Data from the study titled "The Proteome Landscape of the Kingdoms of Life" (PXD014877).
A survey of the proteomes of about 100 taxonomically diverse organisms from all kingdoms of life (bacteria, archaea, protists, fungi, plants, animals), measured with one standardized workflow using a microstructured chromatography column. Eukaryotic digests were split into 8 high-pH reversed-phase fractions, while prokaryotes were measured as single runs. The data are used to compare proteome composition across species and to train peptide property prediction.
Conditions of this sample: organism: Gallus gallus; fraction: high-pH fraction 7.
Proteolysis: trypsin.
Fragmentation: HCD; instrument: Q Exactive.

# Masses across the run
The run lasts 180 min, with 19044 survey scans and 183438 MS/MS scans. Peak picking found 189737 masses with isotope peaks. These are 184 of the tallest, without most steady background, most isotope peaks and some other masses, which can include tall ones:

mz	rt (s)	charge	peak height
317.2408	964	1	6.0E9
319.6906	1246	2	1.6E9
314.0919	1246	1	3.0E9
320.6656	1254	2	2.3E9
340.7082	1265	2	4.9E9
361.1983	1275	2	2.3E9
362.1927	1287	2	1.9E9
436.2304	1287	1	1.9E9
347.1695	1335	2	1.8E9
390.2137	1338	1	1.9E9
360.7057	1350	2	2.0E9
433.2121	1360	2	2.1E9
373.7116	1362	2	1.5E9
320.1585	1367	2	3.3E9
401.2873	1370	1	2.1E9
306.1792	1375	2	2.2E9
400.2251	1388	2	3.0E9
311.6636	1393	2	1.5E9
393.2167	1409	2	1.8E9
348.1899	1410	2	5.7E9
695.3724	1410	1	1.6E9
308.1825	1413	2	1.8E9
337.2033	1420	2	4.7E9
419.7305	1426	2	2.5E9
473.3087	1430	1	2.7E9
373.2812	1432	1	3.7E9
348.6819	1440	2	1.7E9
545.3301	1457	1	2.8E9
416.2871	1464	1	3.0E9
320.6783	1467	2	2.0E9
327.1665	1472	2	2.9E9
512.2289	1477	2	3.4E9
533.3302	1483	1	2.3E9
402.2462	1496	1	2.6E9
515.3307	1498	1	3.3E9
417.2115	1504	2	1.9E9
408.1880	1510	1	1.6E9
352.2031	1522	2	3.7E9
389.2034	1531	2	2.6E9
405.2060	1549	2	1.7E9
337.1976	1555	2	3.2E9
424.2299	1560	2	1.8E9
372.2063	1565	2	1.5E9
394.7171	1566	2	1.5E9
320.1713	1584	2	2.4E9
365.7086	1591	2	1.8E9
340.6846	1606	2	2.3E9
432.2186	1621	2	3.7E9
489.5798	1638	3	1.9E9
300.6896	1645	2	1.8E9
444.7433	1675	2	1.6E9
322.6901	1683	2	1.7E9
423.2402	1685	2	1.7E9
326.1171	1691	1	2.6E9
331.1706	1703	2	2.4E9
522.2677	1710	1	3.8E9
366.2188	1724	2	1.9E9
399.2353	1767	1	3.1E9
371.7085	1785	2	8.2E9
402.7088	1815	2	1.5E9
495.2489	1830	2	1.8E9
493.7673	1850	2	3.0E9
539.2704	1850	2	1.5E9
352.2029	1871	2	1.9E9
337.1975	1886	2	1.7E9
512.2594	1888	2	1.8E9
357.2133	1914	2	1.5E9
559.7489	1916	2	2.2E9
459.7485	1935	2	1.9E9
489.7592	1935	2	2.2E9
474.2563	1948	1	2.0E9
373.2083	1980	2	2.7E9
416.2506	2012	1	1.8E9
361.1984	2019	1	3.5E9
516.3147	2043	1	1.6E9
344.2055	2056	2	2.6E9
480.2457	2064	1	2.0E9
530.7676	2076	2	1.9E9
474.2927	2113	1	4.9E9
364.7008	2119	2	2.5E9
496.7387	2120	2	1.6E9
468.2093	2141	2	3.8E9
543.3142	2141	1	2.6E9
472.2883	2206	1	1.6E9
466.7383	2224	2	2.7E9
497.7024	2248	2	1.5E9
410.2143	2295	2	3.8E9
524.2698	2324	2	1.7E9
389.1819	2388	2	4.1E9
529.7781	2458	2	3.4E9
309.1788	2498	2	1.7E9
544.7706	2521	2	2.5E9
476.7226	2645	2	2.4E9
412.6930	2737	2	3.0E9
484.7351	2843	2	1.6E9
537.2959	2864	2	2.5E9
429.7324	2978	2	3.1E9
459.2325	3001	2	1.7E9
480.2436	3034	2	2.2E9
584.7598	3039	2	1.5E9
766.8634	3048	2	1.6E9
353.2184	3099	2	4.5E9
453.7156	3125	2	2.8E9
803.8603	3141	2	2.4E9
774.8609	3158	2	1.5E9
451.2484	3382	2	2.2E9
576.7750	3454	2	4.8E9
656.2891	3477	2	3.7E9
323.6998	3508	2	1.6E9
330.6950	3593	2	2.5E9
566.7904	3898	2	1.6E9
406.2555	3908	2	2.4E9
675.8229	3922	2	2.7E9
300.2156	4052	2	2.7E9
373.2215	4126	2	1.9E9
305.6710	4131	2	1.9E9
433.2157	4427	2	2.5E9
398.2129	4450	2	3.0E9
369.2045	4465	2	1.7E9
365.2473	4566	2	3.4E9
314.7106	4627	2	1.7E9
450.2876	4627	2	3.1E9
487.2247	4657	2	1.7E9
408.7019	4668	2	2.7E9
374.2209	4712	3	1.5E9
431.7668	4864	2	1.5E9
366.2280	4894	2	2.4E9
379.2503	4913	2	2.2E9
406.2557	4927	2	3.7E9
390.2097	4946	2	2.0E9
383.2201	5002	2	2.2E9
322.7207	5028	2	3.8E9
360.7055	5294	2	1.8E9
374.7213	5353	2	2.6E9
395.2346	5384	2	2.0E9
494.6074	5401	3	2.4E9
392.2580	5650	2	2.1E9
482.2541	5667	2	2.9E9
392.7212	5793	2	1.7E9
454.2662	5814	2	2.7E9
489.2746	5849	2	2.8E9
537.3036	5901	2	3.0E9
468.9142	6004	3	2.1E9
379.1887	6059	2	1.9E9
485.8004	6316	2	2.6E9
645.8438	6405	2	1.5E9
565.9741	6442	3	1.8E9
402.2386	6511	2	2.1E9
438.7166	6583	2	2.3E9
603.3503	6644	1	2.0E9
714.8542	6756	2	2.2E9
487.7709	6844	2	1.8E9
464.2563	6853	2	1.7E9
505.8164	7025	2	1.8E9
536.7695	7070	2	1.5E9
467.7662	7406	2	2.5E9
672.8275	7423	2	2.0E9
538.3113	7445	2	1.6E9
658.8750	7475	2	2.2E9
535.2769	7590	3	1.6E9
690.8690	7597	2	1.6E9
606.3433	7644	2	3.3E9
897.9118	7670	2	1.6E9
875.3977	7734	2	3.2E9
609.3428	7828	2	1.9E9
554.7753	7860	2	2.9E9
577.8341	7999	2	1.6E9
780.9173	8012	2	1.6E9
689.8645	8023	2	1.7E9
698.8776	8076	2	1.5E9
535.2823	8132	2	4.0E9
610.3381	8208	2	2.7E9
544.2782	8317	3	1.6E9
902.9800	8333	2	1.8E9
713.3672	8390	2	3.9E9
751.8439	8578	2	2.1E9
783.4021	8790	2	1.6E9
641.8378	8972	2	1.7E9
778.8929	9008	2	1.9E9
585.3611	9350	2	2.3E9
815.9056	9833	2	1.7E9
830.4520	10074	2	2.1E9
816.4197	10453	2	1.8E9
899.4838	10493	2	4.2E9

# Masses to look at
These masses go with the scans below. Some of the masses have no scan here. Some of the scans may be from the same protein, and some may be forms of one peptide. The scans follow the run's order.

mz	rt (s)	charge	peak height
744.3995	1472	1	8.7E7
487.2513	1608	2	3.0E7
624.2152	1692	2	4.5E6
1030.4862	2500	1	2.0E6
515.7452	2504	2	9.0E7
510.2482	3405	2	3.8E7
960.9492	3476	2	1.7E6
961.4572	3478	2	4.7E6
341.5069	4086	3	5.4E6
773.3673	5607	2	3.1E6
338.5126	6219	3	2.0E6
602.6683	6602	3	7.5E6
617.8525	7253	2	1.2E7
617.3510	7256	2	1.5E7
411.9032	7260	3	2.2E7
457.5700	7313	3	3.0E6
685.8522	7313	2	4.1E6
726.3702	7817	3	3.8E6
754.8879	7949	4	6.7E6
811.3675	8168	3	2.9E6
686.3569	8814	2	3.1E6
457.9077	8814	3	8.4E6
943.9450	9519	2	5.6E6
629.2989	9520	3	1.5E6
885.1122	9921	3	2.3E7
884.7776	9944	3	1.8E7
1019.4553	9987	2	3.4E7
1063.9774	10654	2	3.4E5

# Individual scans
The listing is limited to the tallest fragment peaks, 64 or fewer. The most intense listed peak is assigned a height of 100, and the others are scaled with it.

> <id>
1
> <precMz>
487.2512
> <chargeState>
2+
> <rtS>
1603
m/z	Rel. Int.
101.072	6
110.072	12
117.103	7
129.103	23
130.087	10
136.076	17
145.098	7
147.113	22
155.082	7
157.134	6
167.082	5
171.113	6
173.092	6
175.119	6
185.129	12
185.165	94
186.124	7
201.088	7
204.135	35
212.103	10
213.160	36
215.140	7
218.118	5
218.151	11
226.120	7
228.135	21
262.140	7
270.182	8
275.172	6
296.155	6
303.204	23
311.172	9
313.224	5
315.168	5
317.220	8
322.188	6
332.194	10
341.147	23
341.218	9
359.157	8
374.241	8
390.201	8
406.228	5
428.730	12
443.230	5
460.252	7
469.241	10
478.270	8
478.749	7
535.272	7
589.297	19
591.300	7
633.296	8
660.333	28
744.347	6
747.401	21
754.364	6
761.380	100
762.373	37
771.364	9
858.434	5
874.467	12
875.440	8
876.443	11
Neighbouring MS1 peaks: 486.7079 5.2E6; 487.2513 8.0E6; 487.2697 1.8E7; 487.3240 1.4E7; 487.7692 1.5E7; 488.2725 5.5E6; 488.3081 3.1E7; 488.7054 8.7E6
Ranked matches:
* PNNIESATK, likely, 80%
Source protein: Fibrinogen gamma chain (FGG, F1MGU7, Bos taurus), if the peptide is right
Fragment assignments:
- 129.103: y1-H2O
- 147.113: y1
- 876.443: y8
- 212.103: b2
- 130.087: y1-NH3
- 535.272: y5
- 406.228: y4
- 858.434: y8-H2O

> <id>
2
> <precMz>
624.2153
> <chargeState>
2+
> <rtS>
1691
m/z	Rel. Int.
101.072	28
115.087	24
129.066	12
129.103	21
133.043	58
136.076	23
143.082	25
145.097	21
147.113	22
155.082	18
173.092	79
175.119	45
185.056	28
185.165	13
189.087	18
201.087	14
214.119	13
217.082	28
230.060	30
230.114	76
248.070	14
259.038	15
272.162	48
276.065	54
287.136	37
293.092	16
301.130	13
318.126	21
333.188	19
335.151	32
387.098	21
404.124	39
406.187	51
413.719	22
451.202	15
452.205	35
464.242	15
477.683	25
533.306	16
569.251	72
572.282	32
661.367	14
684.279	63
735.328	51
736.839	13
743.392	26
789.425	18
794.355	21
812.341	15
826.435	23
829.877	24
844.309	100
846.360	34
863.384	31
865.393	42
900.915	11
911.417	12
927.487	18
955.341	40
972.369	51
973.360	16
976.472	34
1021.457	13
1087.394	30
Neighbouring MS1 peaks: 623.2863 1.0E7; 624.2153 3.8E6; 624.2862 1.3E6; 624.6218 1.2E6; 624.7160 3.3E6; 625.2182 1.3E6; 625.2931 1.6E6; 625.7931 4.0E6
Ranked matches:
* C[Carbamidomethyl]DQC[Carbamidomethyl]DYAC[Carbamidomethyl]R, near certain, 99%
Source protein: Transcriptional repressor CTCF (CTCF, Q08705)
Fragment assignments:
- 844.309: y6
- 569.251: y4
- 684.279: y5
- 133.043: a1
- 276.065: b2
- 406.187: y3
- 972.369: y7
- 175.119: y1
- 955.341: y7-NH3
- 404.124: b3
- 335.151: y2
- 1087.394: y8
- 101.072: imm Q
- 477.683: y7-H2O++
- 136.076: imm Y
- 318.126: y2-NH3
- 387.098: b3-NH3
- 248.070: a2
Probable co-eluting peptide: TAVIQGSENNSK, 2+, precursor 624.32. Ions: y1 147.113, b2 173.092, b3 272.162, y7 735.328, y8 863.384, y9 976.472

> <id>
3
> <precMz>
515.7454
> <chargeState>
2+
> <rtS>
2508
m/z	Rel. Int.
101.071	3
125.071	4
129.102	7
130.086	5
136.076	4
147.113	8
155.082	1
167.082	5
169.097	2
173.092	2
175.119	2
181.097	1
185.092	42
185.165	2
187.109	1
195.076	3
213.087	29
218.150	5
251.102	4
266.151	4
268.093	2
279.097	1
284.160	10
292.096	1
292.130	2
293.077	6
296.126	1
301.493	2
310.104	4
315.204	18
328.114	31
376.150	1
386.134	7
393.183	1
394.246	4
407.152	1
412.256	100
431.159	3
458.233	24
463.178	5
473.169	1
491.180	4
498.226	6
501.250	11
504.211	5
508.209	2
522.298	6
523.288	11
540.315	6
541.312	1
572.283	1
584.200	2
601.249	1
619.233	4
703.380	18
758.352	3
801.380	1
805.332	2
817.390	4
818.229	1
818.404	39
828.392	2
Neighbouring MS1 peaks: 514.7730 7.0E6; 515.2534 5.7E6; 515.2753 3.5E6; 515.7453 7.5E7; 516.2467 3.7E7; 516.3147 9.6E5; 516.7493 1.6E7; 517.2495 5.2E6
Ranked matches:
* DPDYQPPAK, near certain, 99%
Source protein: Transcriptional repressor CTCF (CTCF, Q08705)
Fragment assignments:
- 412.256: y4
- 185.092: a2
- 818.404: y7
- 328.114: b3
- 213.087: b2
- 458.233: y8++
- 703.380: y6
- 315.204: y3
- 523.288: y5-NH3
- 147.113: y1
- 129.102: y1-H2O
- 540.315: y5
- 504.211: internal-PDYQ
- 130.086: y1-NH3
- 218.150: y2
- 394.246: y4-H2O
- 136.076: imm Y
- 491.180: b4
- 619.233: b5
- 310.104: b3-H2O
- 251.102: internal-DY-CO
- 266.151: internal-PPA
- 195.076: b2-H2O
- 101.071: imm Q
- 169.097: internal-PA
- 292.130: internal-YQ
- 279.097: internal-DY
- 801.380: y7-NH3
- 376.150: internal-PDY
- 473.169: b4-H2O

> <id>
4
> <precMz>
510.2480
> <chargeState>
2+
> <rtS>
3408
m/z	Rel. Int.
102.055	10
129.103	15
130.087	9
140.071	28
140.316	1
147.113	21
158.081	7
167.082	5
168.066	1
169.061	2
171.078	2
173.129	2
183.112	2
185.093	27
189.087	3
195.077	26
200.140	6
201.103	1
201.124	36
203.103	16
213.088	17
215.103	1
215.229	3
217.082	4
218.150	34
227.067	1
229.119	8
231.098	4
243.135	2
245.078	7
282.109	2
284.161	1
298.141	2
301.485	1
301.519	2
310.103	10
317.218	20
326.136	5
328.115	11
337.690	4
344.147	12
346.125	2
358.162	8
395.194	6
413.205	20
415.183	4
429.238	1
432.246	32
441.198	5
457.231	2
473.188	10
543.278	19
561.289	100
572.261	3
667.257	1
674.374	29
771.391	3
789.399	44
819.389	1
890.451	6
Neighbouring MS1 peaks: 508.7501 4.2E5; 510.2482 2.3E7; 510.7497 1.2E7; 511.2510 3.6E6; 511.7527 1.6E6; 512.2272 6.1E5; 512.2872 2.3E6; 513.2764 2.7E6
Ranked matches:
* ETDIEDVAK, near certain, 99%
Source protein: Survivin (Q9DDK0)
Fragment assignments:
- 561.289: y5
- 789.399: y7
- 201.124: y2-NH3
- 218.150: y2
- 432.246: y4
- 674.374: y6
- 147.113: y1
- 317.218: y3
- 543.278: y5-H2O
- 213.088: b2-H2O
- 203.103: a2
- 129.103: y1-H2O
- 344.147: internal-EDV
- 328.115: b3-H2O
- 102.055: a1
- 473.188: internal-DIED
- 130.087: y1-NH3
- 358.162: internal-DIE
- 229.119: internal-DI
- 245.078: internal-ED
- 890.451: y8
- 200.140: y2-H2O
- 326.136: internal-EDV-H2O
- 441.198: b4-H2O
- 415.183: internal-EDVA
- 217.082: internal-TD
- 231.098: b2
- 337.690: y6++
- 189.087: internal-TD-CO
- 771.391: y7-H2O
- 457.231: internal-IEDV
- 243.135: internal-IE
- 346.125: b3
- 215.103: internal-DV
- 227.067: internal-ED-H2O

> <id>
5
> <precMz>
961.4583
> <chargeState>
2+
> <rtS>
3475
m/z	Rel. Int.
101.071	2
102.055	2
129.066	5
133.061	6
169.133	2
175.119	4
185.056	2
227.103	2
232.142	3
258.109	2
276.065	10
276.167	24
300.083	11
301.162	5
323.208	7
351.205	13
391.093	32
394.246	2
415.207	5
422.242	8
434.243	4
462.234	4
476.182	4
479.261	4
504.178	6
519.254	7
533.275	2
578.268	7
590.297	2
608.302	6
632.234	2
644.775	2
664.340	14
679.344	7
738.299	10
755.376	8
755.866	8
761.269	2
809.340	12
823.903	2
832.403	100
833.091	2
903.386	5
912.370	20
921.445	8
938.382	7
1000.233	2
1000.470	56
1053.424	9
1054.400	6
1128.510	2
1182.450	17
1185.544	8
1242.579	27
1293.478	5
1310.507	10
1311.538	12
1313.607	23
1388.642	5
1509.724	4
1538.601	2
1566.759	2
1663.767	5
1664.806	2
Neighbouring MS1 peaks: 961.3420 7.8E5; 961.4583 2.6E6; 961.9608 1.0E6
Ranked matches:
* GAEPGPVAGGQPAPSEGADTR as its M+1 isotope, near certain, 99%
Source protein: 5'-nucleotidase domain containing 2 (NT5DC2, A0A8V1ABU2)
Fragment assignments:
- 832.403: y18++
- 1000.470: y10
- 1242.579: y13
- 276.167: y2
- 1313.607: y14
- 351.205: internal-PGPV
- 422.242: internal-PGPVA
- 921.445: b11
- 755.376: y16++
- 1185.544: y12
- 679.344: b8
- 519.254: y5
- 608.302: b7
- 129.066: b2
- 1509.724: y16
- 462.234: y4
- 175.119: y1
- 479.261: internal-PGPVAG
- 258.109: b3
- 590.297: b7-H2O
- 101.071: a2
- 227.103: internal-EP
- 1566.759: y17
- 102.055: imm E
- 823.903: y18-NH3++
- 1128.510: y11

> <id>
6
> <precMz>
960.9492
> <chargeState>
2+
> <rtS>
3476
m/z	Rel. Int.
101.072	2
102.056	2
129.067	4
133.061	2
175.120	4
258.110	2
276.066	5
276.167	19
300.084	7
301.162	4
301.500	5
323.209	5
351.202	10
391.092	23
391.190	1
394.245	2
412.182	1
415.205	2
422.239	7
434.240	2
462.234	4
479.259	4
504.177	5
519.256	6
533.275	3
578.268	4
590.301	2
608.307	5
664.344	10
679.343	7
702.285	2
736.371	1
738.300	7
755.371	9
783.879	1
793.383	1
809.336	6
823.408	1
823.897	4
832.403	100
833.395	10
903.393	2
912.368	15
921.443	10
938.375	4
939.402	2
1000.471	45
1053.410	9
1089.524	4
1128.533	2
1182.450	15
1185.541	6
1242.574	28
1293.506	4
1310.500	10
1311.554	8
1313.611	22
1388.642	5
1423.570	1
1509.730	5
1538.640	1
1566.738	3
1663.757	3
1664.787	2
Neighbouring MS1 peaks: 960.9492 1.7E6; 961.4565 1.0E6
Ranked matches:
* GAEPGPVAGGQPAPSEGADTR, very likely, 90%
Source protein: 5'-nucleotidase domain containing 2 (NT5DC2, A0A8V1ABU2)
Fragment assignments:
- 832.403: y18++
- 1000.471: y10
- 1242.574: y13
- 1313.611: y14
- 276.167: y2
- 921.443: b11
- 351.202: internal-PGPV
- 755.371: y16++
- 422.239: internal-PGPVA
- 679.343: b8
- 1185.541: y12
- 519.256: y5
- 608.307: b7
- 1509.730: y16
- 462.234: y4
- 175.120: y1
- 823.897: y18-NH3++
- 1089.524: b13
- 479.259: internal-PGPVAG
- 129.067: b2
- 1566.738: y17
- 590.301: b7-H2O
- 1128.533: y11
- 102.056: imm E
- 101.072: a2
- 258.110: b3
- 793.383: b10
- 391.190: y3
- 736.371: b9
- 823.408: y18-H2O++
- 412.182: b5
- 783.879: y17++

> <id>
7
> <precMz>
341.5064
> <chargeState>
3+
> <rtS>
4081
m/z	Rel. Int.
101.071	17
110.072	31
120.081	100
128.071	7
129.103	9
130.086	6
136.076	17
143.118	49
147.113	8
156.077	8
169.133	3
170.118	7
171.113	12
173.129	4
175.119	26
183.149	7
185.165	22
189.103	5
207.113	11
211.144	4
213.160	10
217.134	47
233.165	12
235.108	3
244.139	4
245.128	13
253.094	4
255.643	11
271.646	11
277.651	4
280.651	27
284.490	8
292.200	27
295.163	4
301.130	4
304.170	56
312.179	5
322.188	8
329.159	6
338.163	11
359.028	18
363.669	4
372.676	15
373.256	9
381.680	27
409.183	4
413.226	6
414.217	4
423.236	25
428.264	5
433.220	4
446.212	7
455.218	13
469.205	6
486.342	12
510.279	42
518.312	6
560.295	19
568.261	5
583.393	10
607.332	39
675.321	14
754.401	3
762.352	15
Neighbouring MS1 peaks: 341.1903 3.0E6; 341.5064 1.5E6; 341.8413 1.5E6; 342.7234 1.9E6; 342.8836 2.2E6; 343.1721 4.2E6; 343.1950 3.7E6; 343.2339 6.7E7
Ranked matches:
* LFSDHTFR, near certain, 99%
Source protein: Integrator complex subunit 4 (INTS4, A0A8V0XEA1)
Fragment assignments:
- 120.081: imm F
- 110.072: imm H
- 280.651: y4++
- 381.680: y6++
- 175.119: y1
- 423.236: y3
- 560.295: y4
- 762.352: y6
- 372.676: y6-H2O++
- 675.321: y5
- 455.218: y7++
- 233.165: a2
- 271.646: y4-H2O++
- 338.163: y5++
- 322.188: y2
- 446.212: y7-H2O++
- 329.159: y5-H2O++

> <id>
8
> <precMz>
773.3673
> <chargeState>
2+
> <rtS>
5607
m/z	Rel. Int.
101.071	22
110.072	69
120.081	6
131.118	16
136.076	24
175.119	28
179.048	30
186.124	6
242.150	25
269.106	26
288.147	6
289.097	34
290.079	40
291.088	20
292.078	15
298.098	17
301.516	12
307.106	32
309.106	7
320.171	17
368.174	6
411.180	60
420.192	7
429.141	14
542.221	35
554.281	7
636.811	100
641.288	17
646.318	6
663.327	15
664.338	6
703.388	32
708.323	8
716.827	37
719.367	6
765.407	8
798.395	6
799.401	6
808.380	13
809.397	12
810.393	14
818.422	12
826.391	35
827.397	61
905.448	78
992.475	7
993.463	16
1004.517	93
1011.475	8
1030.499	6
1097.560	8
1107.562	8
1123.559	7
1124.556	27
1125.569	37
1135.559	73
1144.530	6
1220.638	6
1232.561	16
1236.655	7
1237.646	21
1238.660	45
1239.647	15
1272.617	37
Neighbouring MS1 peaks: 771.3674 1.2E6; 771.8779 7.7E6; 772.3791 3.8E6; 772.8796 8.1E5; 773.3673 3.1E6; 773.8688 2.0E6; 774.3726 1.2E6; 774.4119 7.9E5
Ranked matches:
* IC[Carbamidomethyl]HMVSDGSWVVR, near certain, 99%
Source protein: Integrator complex subunit 4 (INTS4, A0A8V0XEA1)
Fragment assignments:
- 636.811: y11++
- 1004.517: y9
- 905.448: y8
- 1135.559: y10
- 110.072: imm H
- 411.180: b3
- 716.827: y12++
- 1272.617: y11
- 542.221: b4
- 703.388: y6
- 175.119: y1
- 269.106: internal-HM
- 298.098: internal-C[Carbamidomethyl]H
- 641.288: b5
- 429.141: internal-C[Carbamidomethyl]HM
- 818.422: y7
- 368.174: internal-HMV

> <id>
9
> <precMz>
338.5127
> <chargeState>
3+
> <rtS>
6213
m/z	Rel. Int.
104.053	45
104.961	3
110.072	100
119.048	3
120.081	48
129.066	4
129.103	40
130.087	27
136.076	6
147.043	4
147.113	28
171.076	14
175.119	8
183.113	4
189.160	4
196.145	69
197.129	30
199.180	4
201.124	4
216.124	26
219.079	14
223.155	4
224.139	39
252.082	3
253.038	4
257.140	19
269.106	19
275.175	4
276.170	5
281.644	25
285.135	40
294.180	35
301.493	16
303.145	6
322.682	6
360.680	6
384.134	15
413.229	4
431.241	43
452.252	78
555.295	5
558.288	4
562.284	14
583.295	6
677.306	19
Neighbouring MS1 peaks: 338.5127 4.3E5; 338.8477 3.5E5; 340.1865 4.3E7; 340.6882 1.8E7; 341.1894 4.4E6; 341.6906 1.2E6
Ranked matches: no reliable match

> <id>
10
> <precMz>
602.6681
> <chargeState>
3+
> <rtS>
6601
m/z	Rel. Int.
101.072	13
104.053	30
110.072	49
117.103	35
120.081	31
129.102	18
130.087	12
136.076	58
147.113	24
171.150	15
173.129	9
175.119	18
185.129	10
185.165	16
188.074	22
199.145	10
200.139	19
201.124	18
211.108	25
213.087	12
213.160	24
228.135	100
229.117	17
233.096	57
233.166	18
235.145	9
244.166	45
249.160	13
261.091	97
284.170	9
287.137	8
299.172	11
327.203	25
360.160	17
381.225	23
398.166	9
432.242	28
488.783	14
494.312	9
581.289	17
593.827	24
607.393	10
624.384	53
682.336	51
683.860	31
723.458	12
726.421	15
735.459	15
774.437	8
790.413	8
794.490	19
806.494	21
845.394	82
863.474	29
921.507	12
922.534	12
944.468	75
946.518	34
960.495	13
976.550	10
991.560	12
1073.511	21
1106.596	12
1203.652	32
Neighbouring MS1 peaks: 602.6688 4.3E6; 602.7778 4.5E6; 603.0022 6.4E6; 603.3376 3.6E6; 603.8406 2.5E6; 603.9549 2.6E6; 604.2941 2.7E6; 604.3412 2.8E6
Ranked matches:
* VQVLYPDGQAQLIHPK, toss-up, 50%
* VQVLYPDGQAQIIHPK, toss-up, 50%
The sequence fits with Ile and with Leu.
Source protein: Integrator complex subunit 4 (INTS4, A0A8V0XEA1)
Fragment assignments (best match):
- 228.135: b2
- 136.076: imm Y
- 110.072: imm H
- 244.166: y2
- 1203.652: y11
- 683.860: y12++
- 211.108: b2-NH3
- 327.203: b3
- 147.113: y1
- 381.225: y3
- 806.494: y7
- 200.139: a2
- 129.102: y1-H2O
- 735.459: y6
- 101.072: imm Q
- 130.087: y1-NH3
- 1106.596: y10
- 607.393: y5
- 398.166: internal-PDGQ
- 494.312: y4

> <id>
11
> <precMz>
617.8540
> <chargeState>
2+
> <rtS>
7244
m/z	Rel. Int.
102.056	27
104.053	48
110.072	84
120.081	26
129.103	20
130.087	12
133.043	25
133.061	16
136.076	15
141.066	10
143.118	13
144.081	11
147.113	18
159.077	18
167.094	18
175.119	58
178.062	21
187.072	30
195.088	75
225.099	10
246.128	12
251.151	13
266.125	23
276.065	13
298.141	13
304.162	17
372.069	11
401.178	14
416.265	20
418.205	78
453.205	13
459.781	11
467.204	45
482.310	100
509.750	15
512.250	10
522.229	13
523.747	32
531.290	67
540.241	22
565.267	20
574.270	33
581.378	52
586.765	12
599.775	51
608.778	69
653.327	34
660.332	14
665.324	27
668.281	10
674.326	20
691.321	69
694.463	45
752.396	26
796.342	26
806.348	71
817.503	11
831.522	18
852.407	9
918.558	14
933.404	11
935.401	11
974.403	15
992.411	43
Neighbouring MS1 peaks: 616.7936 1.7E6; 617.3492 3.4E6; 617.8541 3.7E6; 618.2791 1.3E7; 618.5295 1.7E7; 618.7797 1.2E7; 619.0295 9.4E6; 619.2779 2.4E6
Ranked matches:
* DSLSHLVPPLR as its M+1 isotope, near certain, 99%
Source protein: Integrator complex subunit 4 (INTS4, A0A8V0XEA1)
Fragment assignments:
- 482.310: y4
- 110.072: imm H
- 175.119: y1
- 581.378: y5
- 694.463: y6
- 653.327: b6
- 752.396: b7
- 540.241: b5
- 416.265: y7++
- 831.522: y7
- 918.558: y8
- 298.141: b3-H2O
- 522.229: b5-H2O
- 459.781: y8++
- 512.250: a5

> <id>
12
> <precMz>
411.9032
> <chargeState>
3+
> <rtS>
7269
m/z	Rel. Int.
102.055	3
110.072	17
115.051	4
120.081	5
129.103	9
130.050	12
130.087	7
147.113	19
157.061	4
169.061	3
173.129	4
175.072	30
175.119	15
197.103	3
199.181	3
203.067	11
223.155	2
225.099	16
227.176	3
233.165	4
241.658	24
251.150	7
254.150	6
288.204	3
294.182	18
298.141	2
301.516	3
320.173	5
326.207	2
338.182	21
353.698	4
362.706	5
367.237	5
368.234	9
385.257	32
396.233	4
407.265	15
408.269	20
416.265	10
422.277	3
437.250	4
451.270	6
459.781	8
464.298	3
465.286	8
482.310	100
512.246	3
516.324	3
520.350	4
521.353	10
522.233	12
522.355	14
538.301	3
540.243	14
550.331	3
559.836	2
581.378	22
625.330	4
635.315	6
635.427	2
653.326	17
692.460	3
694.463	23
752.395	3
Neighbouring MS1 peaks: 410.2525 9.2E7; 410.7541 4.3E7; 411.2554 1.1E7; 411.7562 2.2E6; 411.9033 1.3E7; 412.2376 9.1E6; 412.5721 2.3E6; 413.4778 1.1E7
Ranked matches:
* DSLSHLVPPLR, near certain, 99%
Source protein: Integrator complex subunit 4 (INTS4, A0A8V0XEA1)
Fragment assignments:
- 482.310: y4
- 385.257: y3
- 175.072: a2
- 241.658: y4++
- 694.463: y6
- 581.378: y5
- 338.182: internal-LSH
- 294.182: internal-VPP
- 653.326: b6
- 110.072: imm H
- 225.099: internal-SH
- 175.119: y1
- 407.265: internal-LVPP
- 540.243: b5
- 522.233: b5-H2O
- 203.067: b2
- 416.265: y7++
- 368.234: y3-NH3
- 465.286: y4-NH3
- 459.781: y8++
- 251.150: internal-HL
- 451.270: y8-NH3++
- 635.315: b6-H2O
- 320.173: internal-LSH-H2O
- 437.250: internal-SHLV
- 625.330: a6
- 464.298: y4-H2O
- 512.246: a5
- 288.204: y2
- 752.395: b7
- 197.103: internal-SH-CO
- 516.324: y9++
- 298.141: b3-H2O
- 559.836: y10++
- 223.155: internal-HL-CO

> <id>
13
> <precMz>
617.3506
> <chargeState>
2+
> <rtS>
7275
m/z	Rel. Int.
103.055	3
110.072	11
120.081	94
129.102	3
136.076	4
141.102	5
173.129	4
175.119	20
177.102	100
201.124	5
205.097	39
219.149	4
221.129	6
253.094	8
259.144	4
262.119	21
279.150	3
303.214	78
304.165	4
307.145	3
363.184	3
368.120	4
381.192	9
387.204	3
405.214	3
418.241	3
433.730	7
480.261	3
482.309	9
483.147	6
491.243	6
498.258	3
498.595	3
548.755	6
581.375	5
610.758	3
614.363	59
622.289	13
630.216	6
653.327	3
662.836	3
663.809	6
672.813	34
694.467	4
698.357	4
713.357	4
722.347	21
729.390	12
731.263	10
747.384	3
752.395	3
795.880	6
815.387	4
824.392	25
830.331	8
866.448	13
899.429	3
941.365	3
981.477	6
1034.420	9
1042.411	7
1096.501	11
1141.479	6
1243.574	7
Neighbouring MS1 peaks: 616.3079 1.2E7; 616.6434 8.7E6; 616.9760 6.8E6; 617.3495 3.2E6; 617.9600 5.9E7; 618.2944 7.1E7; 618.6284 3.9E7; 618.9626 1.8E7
The same neutral mass as scan 12, in a different charge state and at about the same time. Recurring here: that scan's b6, b7, y1, y4, y5 and y6.
Ranked matches:
* DSLSHLVPPLR, very likely, 90%
Source protein: Integrator complex subunit 4 (INTS4, A0A8V0XEA1)
Fragment assignments:
- 175.119: y1
- 110.072: imm H
- 482.309: y4
- 581.375: y5
- 694.467: y6
- 653.327: b6
- 752.395: b7

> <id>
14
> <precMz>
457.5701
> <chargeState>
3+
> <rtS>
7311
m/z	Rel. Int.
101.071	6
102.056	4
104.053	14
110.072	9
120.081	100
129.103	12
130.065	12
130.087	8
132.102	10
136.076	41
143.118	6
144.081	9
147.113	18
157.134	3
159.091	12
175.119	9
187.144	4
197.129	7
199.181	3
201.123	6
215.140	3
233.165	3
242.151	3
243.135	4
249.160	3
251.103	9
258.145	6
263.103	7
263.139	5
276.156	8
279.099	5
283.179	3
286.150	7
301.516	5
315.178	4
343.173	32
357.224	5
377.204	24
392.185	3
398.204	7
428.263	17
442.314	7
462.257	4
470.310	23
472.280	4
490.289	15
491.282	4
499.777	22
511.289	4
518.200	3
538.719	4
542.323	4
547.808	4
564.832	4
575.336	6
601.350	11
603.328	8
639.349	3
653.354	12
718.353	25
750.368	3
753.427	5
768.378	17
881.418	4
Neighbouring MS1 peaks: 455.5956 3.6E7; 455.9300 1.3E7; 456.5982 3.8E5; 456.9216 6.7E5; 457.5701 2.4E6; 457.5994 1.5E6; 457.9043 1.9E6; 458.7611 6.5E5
Ranked matches:
* RGELFDYLTEK, near certain, 99%
Source protein: Phosphorylase b kinase gamma catalytic chain, skeletal muscle/heart isoform (PHKG1, Q16816, Homo sapiens)
Fragment assignments:
- 120.081: imm F
- 136.076: imm Y
- 343.173: b3
- 718.353: b6
- 377.204: y3
- 147.113: y1
- 768.378: y6
- 490.289: y4
- 653.354: y5
- 129.103: y1-H2O
- 251.103: internal-DY-CO
- 276.156: y2
- 603.328: b5
- 130.087: y1-NH3
- 197.129: internal-LT-H2O
- 263.103: internal-FD
- 575.336: a5
- 258.145: y2-H2O
- 279.099: internal-DY
- 315.178: a3
- 243.135: internal-EL
- 472.280: y4-H2O
- 187.144: internal-LT-CO
- 881.418: b7
- 102.056: imm E
- 215.140: internal-LT
- 750.368: y6-H2O
- 392.185: internal-DYL

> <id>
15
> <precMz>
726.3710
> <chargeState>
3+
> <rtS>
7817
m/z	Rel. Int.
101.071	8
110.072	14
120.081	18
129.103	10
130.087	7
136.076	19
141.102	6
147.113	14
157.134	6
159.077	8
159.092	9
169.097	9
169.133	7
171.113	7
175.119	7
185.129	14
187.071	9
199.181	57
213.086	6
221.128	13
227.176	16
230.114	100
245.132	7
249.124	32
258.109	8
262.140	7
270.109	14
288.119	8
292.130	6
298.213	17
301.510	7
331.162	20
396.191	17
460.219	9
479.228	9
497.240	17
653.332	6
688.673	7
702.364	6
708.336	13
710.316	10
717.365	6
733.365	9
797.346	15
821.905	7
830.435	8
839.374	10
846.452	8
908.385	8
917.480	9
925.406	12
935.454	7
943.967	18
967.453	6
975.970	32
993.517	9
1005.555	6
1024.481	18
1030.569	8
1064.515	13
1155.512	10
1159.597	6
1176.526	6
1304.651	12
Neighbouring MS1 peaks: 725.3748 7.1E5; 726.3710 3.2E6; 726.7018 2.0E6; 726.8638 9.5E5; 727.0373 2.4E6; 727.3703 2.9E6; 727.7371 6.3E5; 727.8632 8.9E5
Ranked matches:
* LLGSM[Oxidation]QQVSSHFLEQTLDK, near certain, 99%
Source protein: Integrator complex subunit 4 (INTS4, A0A8V0XEA1)
Fragment assignments:
- 199.181: a2
- 975.970: y17++
- 943.967: y17-CH4SO++
- 120.081: imm F
- 227.176: b2
- 110.072: imm H
- 147.113: y1
- 1304.651: y11
- 129.103: y1-H2O
- 733.365: y6
- 993.517: y8
- 101.071: imm Q
- 846.452: y7
- 262.140: y2
- 130.087: y1-NH3
- 688.673: y18+++
- 821.905: y14-NH3++
- 967.453: y17-NH3++
- 702.364: y12++

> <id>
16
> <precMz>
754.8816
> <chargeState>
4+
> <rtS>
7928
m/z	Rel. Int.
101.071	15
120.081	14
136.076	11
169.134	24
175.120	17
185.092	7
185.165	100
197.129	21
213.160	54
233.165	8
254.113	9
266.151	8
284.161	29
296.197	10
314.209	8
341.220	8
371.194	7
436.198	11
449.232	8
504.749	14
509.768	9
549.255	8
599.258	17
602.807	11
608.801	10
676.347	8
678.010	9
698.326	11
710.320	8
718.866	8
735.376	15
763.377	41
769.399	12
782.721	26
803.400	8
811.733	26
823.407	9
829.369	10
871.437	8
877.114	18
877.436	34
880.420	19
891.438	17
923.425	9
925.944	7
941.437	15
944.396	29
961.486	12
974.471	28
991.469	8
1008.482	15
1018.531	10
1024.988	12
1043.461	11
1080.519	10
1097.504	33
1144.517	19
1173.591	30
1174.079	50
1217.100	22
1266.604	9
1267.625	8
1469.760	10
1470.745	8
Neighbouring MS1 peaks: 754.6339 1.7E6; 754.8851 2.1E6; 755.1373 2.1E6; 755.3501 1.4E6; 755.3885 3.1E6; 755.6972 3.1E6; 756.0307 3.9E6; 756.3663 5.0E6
Ranked matches:
* LVSSPVSPSITPHEDPSQQFLHQSLER as its M+1 isotope, very likely, 90%
Source protein: Integrator complex subunit 4 (INTS4, A0A8V0XEA1)
Fragment assignments:
- 185.165: a2
- 213.160: b2
- 1173.591: y20++
- 284.161: internal-SPV
- 974.471: y16++
- 782.721: y20+++
- 811.733: y21+++
- 1217.100: y21++
- 877.114: y23+++
- 175.120: y1
- 101.071: imm Q
- 735.376: y12++
- 120.081: imm F
- 769.399: y6
- 1024.988: y17++
- 1469.760: y12
- 266.151: internal-SPV-H2O
- 925.944: y15++
- 371.194: internal-VSSP

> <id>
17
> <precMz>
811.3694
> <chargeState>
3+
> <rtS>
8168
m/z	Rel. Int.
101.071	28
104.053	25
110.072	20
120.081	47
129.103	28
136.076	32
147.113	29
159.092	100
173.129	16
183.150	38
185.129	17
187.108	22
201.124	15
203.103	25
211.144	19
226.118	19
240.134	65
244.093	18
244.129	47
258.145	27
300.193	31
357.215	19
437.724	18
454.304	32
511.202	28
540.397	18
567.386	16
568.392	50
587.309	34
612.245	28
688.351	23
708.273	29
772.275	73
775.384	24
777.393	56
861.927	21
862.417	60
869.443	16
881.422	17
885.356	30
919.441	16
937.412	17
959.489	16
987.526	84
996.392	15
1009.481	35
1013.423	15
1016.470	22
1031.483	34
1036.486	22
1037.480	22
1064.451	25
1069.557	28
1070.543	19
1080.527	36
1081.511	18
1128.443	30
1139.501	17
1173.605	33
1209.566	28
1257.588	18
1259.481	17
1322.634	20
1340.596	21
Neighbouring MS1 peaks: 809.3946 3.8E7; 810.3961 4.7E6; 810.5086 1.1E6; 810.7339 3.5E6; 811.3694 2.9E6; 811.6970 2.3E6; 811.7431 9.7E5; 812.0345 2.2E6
Ranked matches:
* TPLQHEAPLWMDQLC[Carbamidomethyl]TGC[Carbamidomethyl]M[Oxidation]K, near certain, 99%
Source protein: 5'-nucleotidase domain containing 2 (NT5DC2, A0A8V1ABU2)
Fragment assignments:
- 159.092: imm W
- 987.526: b9
- 772.275: y6
- 777.393: b7
- 587.309: b10++
- 1173.605: b10
- 1128.443: y9
- 885.356: y7
- 147.113: y1
- 101.071: imm Q
- 612.245: y5
- 511.202: y4
- 129.103: y1-H2O
- 1064.451: y9-CH4SO
- 104.053: imm M
- 688.351: b6-H2O
- 110.072: imm H
- 437.724: b8++
- 1259.481: y10
- 1013.423: y8
- 996.392: y8-NH3

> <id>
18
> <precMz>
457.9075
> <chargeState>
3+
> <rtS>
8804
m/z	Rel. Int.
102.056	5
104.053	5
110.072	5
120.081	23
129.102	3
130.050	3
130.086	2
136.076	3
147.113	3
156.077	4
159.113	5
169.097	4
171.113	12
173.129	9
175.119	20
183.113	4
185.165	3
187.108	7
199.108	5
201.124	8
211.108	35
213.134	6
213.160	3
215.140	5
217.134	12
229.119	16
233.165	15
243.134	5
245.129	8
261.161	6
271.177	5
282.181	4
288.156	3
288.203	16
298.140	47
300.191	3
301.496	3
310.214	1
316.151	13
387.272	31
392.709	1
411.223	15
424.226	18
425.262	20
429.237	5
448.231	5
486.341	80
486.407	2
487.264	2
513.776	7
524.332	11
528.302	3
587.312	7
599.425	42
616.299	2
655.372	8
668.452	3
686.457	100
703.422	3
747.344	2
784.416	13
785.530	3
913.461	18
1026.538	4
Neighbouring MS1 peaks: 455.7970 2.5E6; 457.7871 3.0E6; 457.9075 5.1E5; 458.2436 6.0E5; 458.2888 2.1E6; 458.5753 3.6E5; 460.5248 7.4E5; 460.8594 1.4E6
Ranked matches:
* TPFLEEMVHIR, near certain, 99%
Source protein: 5'-nucleotidase domain containing 2 (NT5DC2, A0A8V1ABU2)
Fragment assignments:
- 120.081: imm F
- 175.119: y1
- 425.262: y3
- 913.461: y7
- 424.226: y10+++
- 288.203: y2
- 784.416: y6
- 171.113: a2
- 524.332: y4
- 655.372: y5
- 587.312: y9++
- 513.776: y8++
- 213.134: y3++
- 110.072: imm H
- 448.231: y7-H2O++
- 104.053: imm M
- 271.177: y2-NH3
- 199.108: b2
- 102.056: imm E
- 1026.538: y8
- 616.299: internal-PFLEE
- 747.344: internal-PFLEEM
- 392.709: y6++

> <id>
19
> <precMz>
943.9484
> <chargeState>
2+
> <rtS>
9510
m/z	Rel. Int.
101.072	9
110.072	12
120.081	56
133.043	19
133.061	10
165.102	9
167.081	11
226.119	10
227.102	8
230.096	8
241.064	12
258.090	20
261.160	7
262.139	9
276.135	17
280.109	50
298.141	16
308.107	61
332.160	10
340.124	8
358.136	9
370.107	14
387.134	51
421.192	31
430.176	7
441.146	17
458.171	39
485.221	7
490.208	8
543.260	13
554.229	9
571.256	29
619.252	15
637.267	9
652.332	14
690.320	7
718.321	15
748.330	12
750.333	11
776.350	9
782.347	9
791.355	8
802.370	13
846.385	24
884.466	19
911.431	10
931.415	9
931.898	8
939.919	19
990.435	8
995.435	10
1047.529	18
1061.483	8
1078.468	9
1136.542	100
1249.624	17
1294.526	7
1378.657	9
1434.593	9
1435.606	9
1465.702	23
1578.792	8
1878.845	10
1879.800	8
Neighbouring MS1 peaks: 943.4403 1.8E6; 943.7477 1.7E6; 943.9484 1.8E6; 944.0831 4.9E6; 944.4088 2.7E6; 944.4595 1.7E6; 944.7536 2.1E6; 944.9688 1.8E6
Ranked matches:
* C[Carbamidomethyl]FISELPQMQGSFVDK as its M+1 isotope, near certain, 99%
Source protein: Integrator complex subunit 4 (INTS4, A0A8V0XEA1)
Fragment assignments:
- 1136.542: y10
- 308.107: b2
- 120.081: imm F
- 280.109: a2
- 421.192: b3
- 1465.702: y13
- 133.043: a1
- 1249.624: y11
- 619.252: b5-H2O
- 652.332: y6
- 911.431: y8
- 226.119: internal-PQ
- 637.267: b5
- 101.072: imm Q
- 1378.657: y12
- 262.139: y2
- 1578.792: y14
- 490.208: b4-H2O
- 485.221: internal-PQMQ
- 261.160: internal-FI

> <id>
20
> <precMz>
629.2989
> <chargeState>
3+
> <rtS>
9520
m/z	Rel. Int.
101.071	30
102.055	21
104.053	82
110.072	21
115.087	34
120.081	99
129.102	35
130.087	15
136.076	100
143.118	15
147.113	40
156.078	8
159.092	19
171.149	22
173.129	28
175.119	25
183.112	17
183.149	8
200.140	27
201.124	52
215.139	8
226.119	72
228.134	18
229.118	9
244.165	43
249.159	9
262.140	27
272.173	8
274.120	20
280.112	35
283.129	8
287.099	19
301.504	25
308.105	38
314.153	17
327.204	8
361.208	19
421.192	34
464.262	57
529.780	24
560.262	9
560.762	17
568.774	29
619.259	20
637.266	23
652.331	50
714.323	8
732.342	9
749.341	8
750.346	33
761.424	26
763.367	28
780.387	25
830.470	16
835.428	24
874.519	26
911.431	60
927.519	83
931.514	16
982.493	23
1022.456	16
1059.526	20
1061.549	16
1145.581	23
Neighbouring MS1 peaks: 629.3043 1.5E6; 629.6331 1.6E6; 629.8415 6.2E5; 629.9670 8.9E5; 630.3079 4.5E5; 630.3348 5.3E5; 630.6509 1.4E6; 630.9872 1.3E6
Ranked matches:
* C[Carbamidomethyl]FISELPQMQGSFVDK, near certain, 99%
Source protein: Integrator complex subunit 4 (INTS4, A0A8V0XEA1)
Fragment assignments:
- 120.081: imm F
- 104.053: imm M
- 911.431: y8
- 652.331: y6
- 147.113: y1
- 308.105: b2
- 129.102: y1-H2O
- 280.112: a2
- 421.192: b3
- 750.346: b6
- 101.071: imm Q
- 568.774: y10++
- 763.367: y7-NH3
- 262.140: y2
- 780.387: y7
- 637.266: b5
- 102.055: imm E
- 619.259: b5-H2O
- 361.208: y3
- 1022.456: y9-NH3
- 130.087: y1-NH3
- 560.262: y10-NH3++
- 732.342: b6-H2O

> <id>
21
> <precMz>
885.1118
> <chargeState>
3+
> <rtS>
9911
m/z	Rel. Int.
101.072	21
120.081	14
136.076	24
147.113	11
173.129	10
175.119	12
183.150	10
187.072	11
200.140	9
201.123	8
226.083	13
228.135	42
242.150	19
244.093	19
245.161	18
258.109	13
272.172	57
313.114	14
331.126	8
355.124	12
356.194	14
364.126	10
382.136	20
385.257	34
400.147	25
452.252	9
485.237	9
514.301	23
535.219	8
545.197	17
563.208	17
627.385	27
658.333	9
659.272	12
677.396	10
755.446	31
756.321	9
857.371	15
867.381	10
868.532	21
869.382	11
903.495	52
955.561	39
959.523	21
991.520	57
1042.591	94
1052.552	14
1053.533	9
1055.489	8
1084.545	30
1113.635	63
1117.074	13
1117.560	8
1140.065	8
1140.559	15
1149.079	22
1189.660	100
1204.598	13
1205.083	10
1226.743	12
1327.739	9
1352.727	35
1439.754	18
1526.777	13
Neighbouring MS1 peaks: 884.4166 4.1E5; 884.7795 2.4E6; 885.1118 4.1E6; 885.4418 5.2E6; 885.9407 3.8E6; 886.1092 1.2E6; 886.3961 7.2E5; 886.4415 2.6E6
Ranked matches:
* GGLQEGEPM[Oxidation]IC[Carbamidomethyl]HTLPLPEGFQVVK as its M+1 isotope, very likely, 90%
Source protein: Transcriptional repressor CTCF (CTCF, Q08705)
Fragment assignments:
- 1113.635: y10
- 991.520: y17++
- 903.495: y8
- 228.135: b3
- 1084.545: y19++
- 1149.079: y20++
- 101.072: imm Q
- 959.523: y17-CH4SO++
- 1140.559: y20-NH3++
- 1052.552: y19-CH4SO++
- 356.194: b4
- 120.081: imm F
- 1204.598: y21-NH3++
- 1117.074: y20-CH4SO++
- 147.113: y1
- 173.129: y3++
- 677.396: y6
- 485.237: b5
- 200.140: a3
- 452.252: y8++
- 756.321: internal-PM[Oxidation]IC[Carbamidomethyl]HT
- 1140.065: y20-H2O++

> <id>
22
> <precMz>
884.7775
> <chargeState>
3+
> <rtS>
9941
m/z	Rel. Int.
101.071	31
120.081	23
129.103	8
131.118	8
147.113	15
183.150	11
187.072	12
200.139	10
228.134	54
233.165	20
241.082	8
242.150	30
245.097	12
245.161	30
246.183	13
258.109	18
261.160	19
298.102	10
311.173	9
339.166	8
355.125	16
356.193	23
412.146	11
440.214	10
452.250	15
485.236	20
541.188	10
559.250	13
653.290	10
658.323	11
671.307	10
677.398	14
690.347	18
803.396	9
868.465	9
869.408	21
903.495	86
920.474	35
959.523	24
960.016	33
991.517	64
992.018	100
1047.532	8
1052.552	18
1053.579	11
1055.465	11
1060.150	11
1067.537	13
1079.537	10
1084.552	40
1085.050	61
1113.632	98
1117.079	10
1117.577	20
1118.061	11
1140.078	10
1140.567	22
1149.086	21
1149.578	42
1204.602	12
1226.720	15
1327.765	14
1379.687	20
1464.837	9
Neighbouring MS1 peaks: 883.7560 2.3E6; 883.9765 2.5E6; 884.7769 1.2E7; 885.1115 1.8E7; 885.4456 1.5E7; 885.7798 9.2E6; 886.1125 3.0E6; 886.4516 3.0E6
Ranked matches:
* GGLQEGEPM[Oxidation]IC[Carbamidomethyl]HTLPLPEGFQVVK, near certain, 99%
Source protein: Transcriptional repressor CTCF (CTCF, Q08705)
Fragment assignments:
- 992.018: y17++ isotope
- 1113.632: y10
- 903.495: y8
- 991.517: y17++
- 1085.050: y19++ isotope
- 228.134: b3
- 1084.552: y19++
- 101.071: imm Q
- 242.150: internal-LQ
- 959.523: y17-CH4SO++
- 120.081: imm F
- 356.193: b4
- 1140.567: y20-NH3++
- 485.236: b5
- 258.109: internal-QE
- 1052.552: y19-CH4SO++
- 147.113: y1
- 452.250: y8++
- 1226.720: y11
- 1327.765: y12
- 677.398: y6
- 559.250: internal-PEGFQ
- 246.183: y2
- 245.097: internal-PM[Oxidation]
- 187.072: internal-EG
- 658.323: internal-PEGFQV
- 1140.078: y20-H2O++
- 671.307: b7
- 200.139: a3
- 653.290: b7-H2O
- 1464.837: y13
- 129.103: y1-H2O
- 1047.532: y18-NH3++
- 339.166: b4-NH3

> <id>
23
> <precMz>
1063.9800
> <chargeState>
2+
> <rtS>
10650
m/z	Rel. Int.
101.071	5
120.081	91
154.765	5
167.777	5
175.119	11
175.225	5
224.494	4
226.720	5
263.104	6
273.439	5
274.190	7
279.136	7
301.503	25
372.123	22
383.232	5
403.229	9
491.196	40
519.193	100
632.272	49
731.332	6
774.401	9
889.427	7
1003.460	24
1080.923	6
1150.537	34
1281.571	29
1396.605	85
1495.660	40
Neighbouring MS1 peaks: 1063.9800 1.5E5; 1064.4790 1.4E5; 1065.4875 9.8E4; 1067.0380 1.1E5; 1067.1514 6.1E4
Ranked matches:
* C[Pyro-carbamidomethyl]LDFLVDMFNDEIEEVR, toss-up, 40%
Source protein: Integrator complex subunit 4 (INTS4, A0A8V0XEA1), if the peptide is right
Fragment assignments:
- 519.193: b4
- 120.081: imm F
- 1396.605: y11
- 632.272: b5
- 1495.660: y12
- 491.196: a4
- 1150.537: y9
- 1281.571: y10
- 1003.460: y8
- 372.123: b3
- 175.119: y1
- 774.401: y6
- 403.229: y3
- 889.427: y7
- 274.190: y2
- 731.332: b6
- 263.104: internal-DF

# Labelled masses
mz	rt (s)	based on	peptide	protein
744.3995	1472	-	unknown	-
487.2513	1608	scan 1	PNNIESATK (uncertain)	FGG, if the peptide is right
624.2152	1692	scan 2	C[Carbamidomethyl]DQC[Carbamidomethyl]DYAC[Carbamidomethyl]R	CTCF
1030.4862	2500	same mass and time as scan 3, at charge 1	DPDYQPPAK	CTCF
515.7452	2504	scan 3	DPDYQPPAK	CTCF
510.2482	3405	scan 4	ETDIEDVAK	Survivin (Q9DDK0)
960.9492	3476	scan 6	GAEPGPVAGGQPAPSEGADTR	NT5DC2
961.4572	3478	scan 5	GAEPGPVAGGQPAPSEGADTR as its M+1 isotope	NT5DC2
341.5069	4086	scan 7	LFSDHTFR	INTS4
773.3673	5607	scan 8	IC[Carbamidomethyl]HMVSDGSWVVR	INTS4
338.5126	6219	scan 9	unknown	-
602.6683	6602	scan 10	VQVLYPDGQAQLIHPK (I or L uncertain)	INTS4
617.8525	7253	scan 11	DSLSHLVPPLR as its M+1 isotope	INTS4
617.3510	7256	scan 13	DSLSHLVPPLR	INTS4
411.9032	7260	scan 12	DSLSHLVPPLR	INTS4
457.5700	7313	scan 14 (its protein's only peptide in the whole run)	RGELFDYLTEK	PHKG1 (rests on one peptide)
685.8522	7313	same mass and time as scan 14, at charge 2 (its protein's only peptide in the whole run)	RGELFDYLTEK	PHKG1 (rests on one peptide)
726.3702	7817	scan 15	LLGSM[Oxidation]QQVSSHFLEQTLDK	INTS4
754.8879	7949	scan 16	LVSSPVSPSITPHEDPSQQFLHQSLER as its M+1 isotope	INTS4
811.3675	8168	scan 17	TPLQHEAPLWMDQLC[Carbamidomethyl]TGC[Carbamidomethyl]M[Oxidation]K	NT5DC2
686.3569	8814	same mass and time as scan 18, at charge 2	TPFLEEMVHIR	NT5DC2
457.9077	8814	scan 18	TPFLEEMVHIR	NT5DC2
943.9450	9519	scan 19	C[Carbamidomethyl]FISELPQMQGSFVDK as its M+1 isotope	INTS4
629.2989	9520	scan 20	C[Carbamidomethyl]FISELPQMQGSFVDK	INTS4
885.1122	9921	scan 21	GGLQEGEPM[Oxidation]IC[Carbamidomethyl]HTLPLPEGFQVVK as its M+1 isotope	CTCF
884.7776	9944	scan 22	GGLQEGEPM[Oxidation]IC[Carbamidomethyl]HTLPLPEGFQVVK	CTCF
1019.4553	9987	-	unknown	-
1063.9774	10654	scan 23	C[Pyro-carbamidomethyl]LDFLVDMFNDEIEEVR (only a guess)	INTS4, if the peptide is right

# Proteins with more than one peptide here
- Scans 2, 3, 21 and 22: 3 peptides of Transcriptional repressor CTCF (CTCF, Q08705). These scans cover residues 145-168, 194-202 and 497-505 of its 728 residues.
- Scans 5, 6, 17 and 18: 3 peptides of 5'-nucleotidase domain containing 2 (NT5DC2, A0A8V1ABU2). These scans cover residues 57-77 and 542-572 of its 572 residues.
- Scans 7, 8, 10, 11, 12, 13, 15, 16, 19 and 20: 7 peptides of Integrator complex subunit 4 (INTS4, A0A8V0XEA1). These scans cover residues 301-313, 319-337, 578-585, 592-602, 608-634, 783-798 and 882-897 of its 987 residues. Scan 23 may belong here too.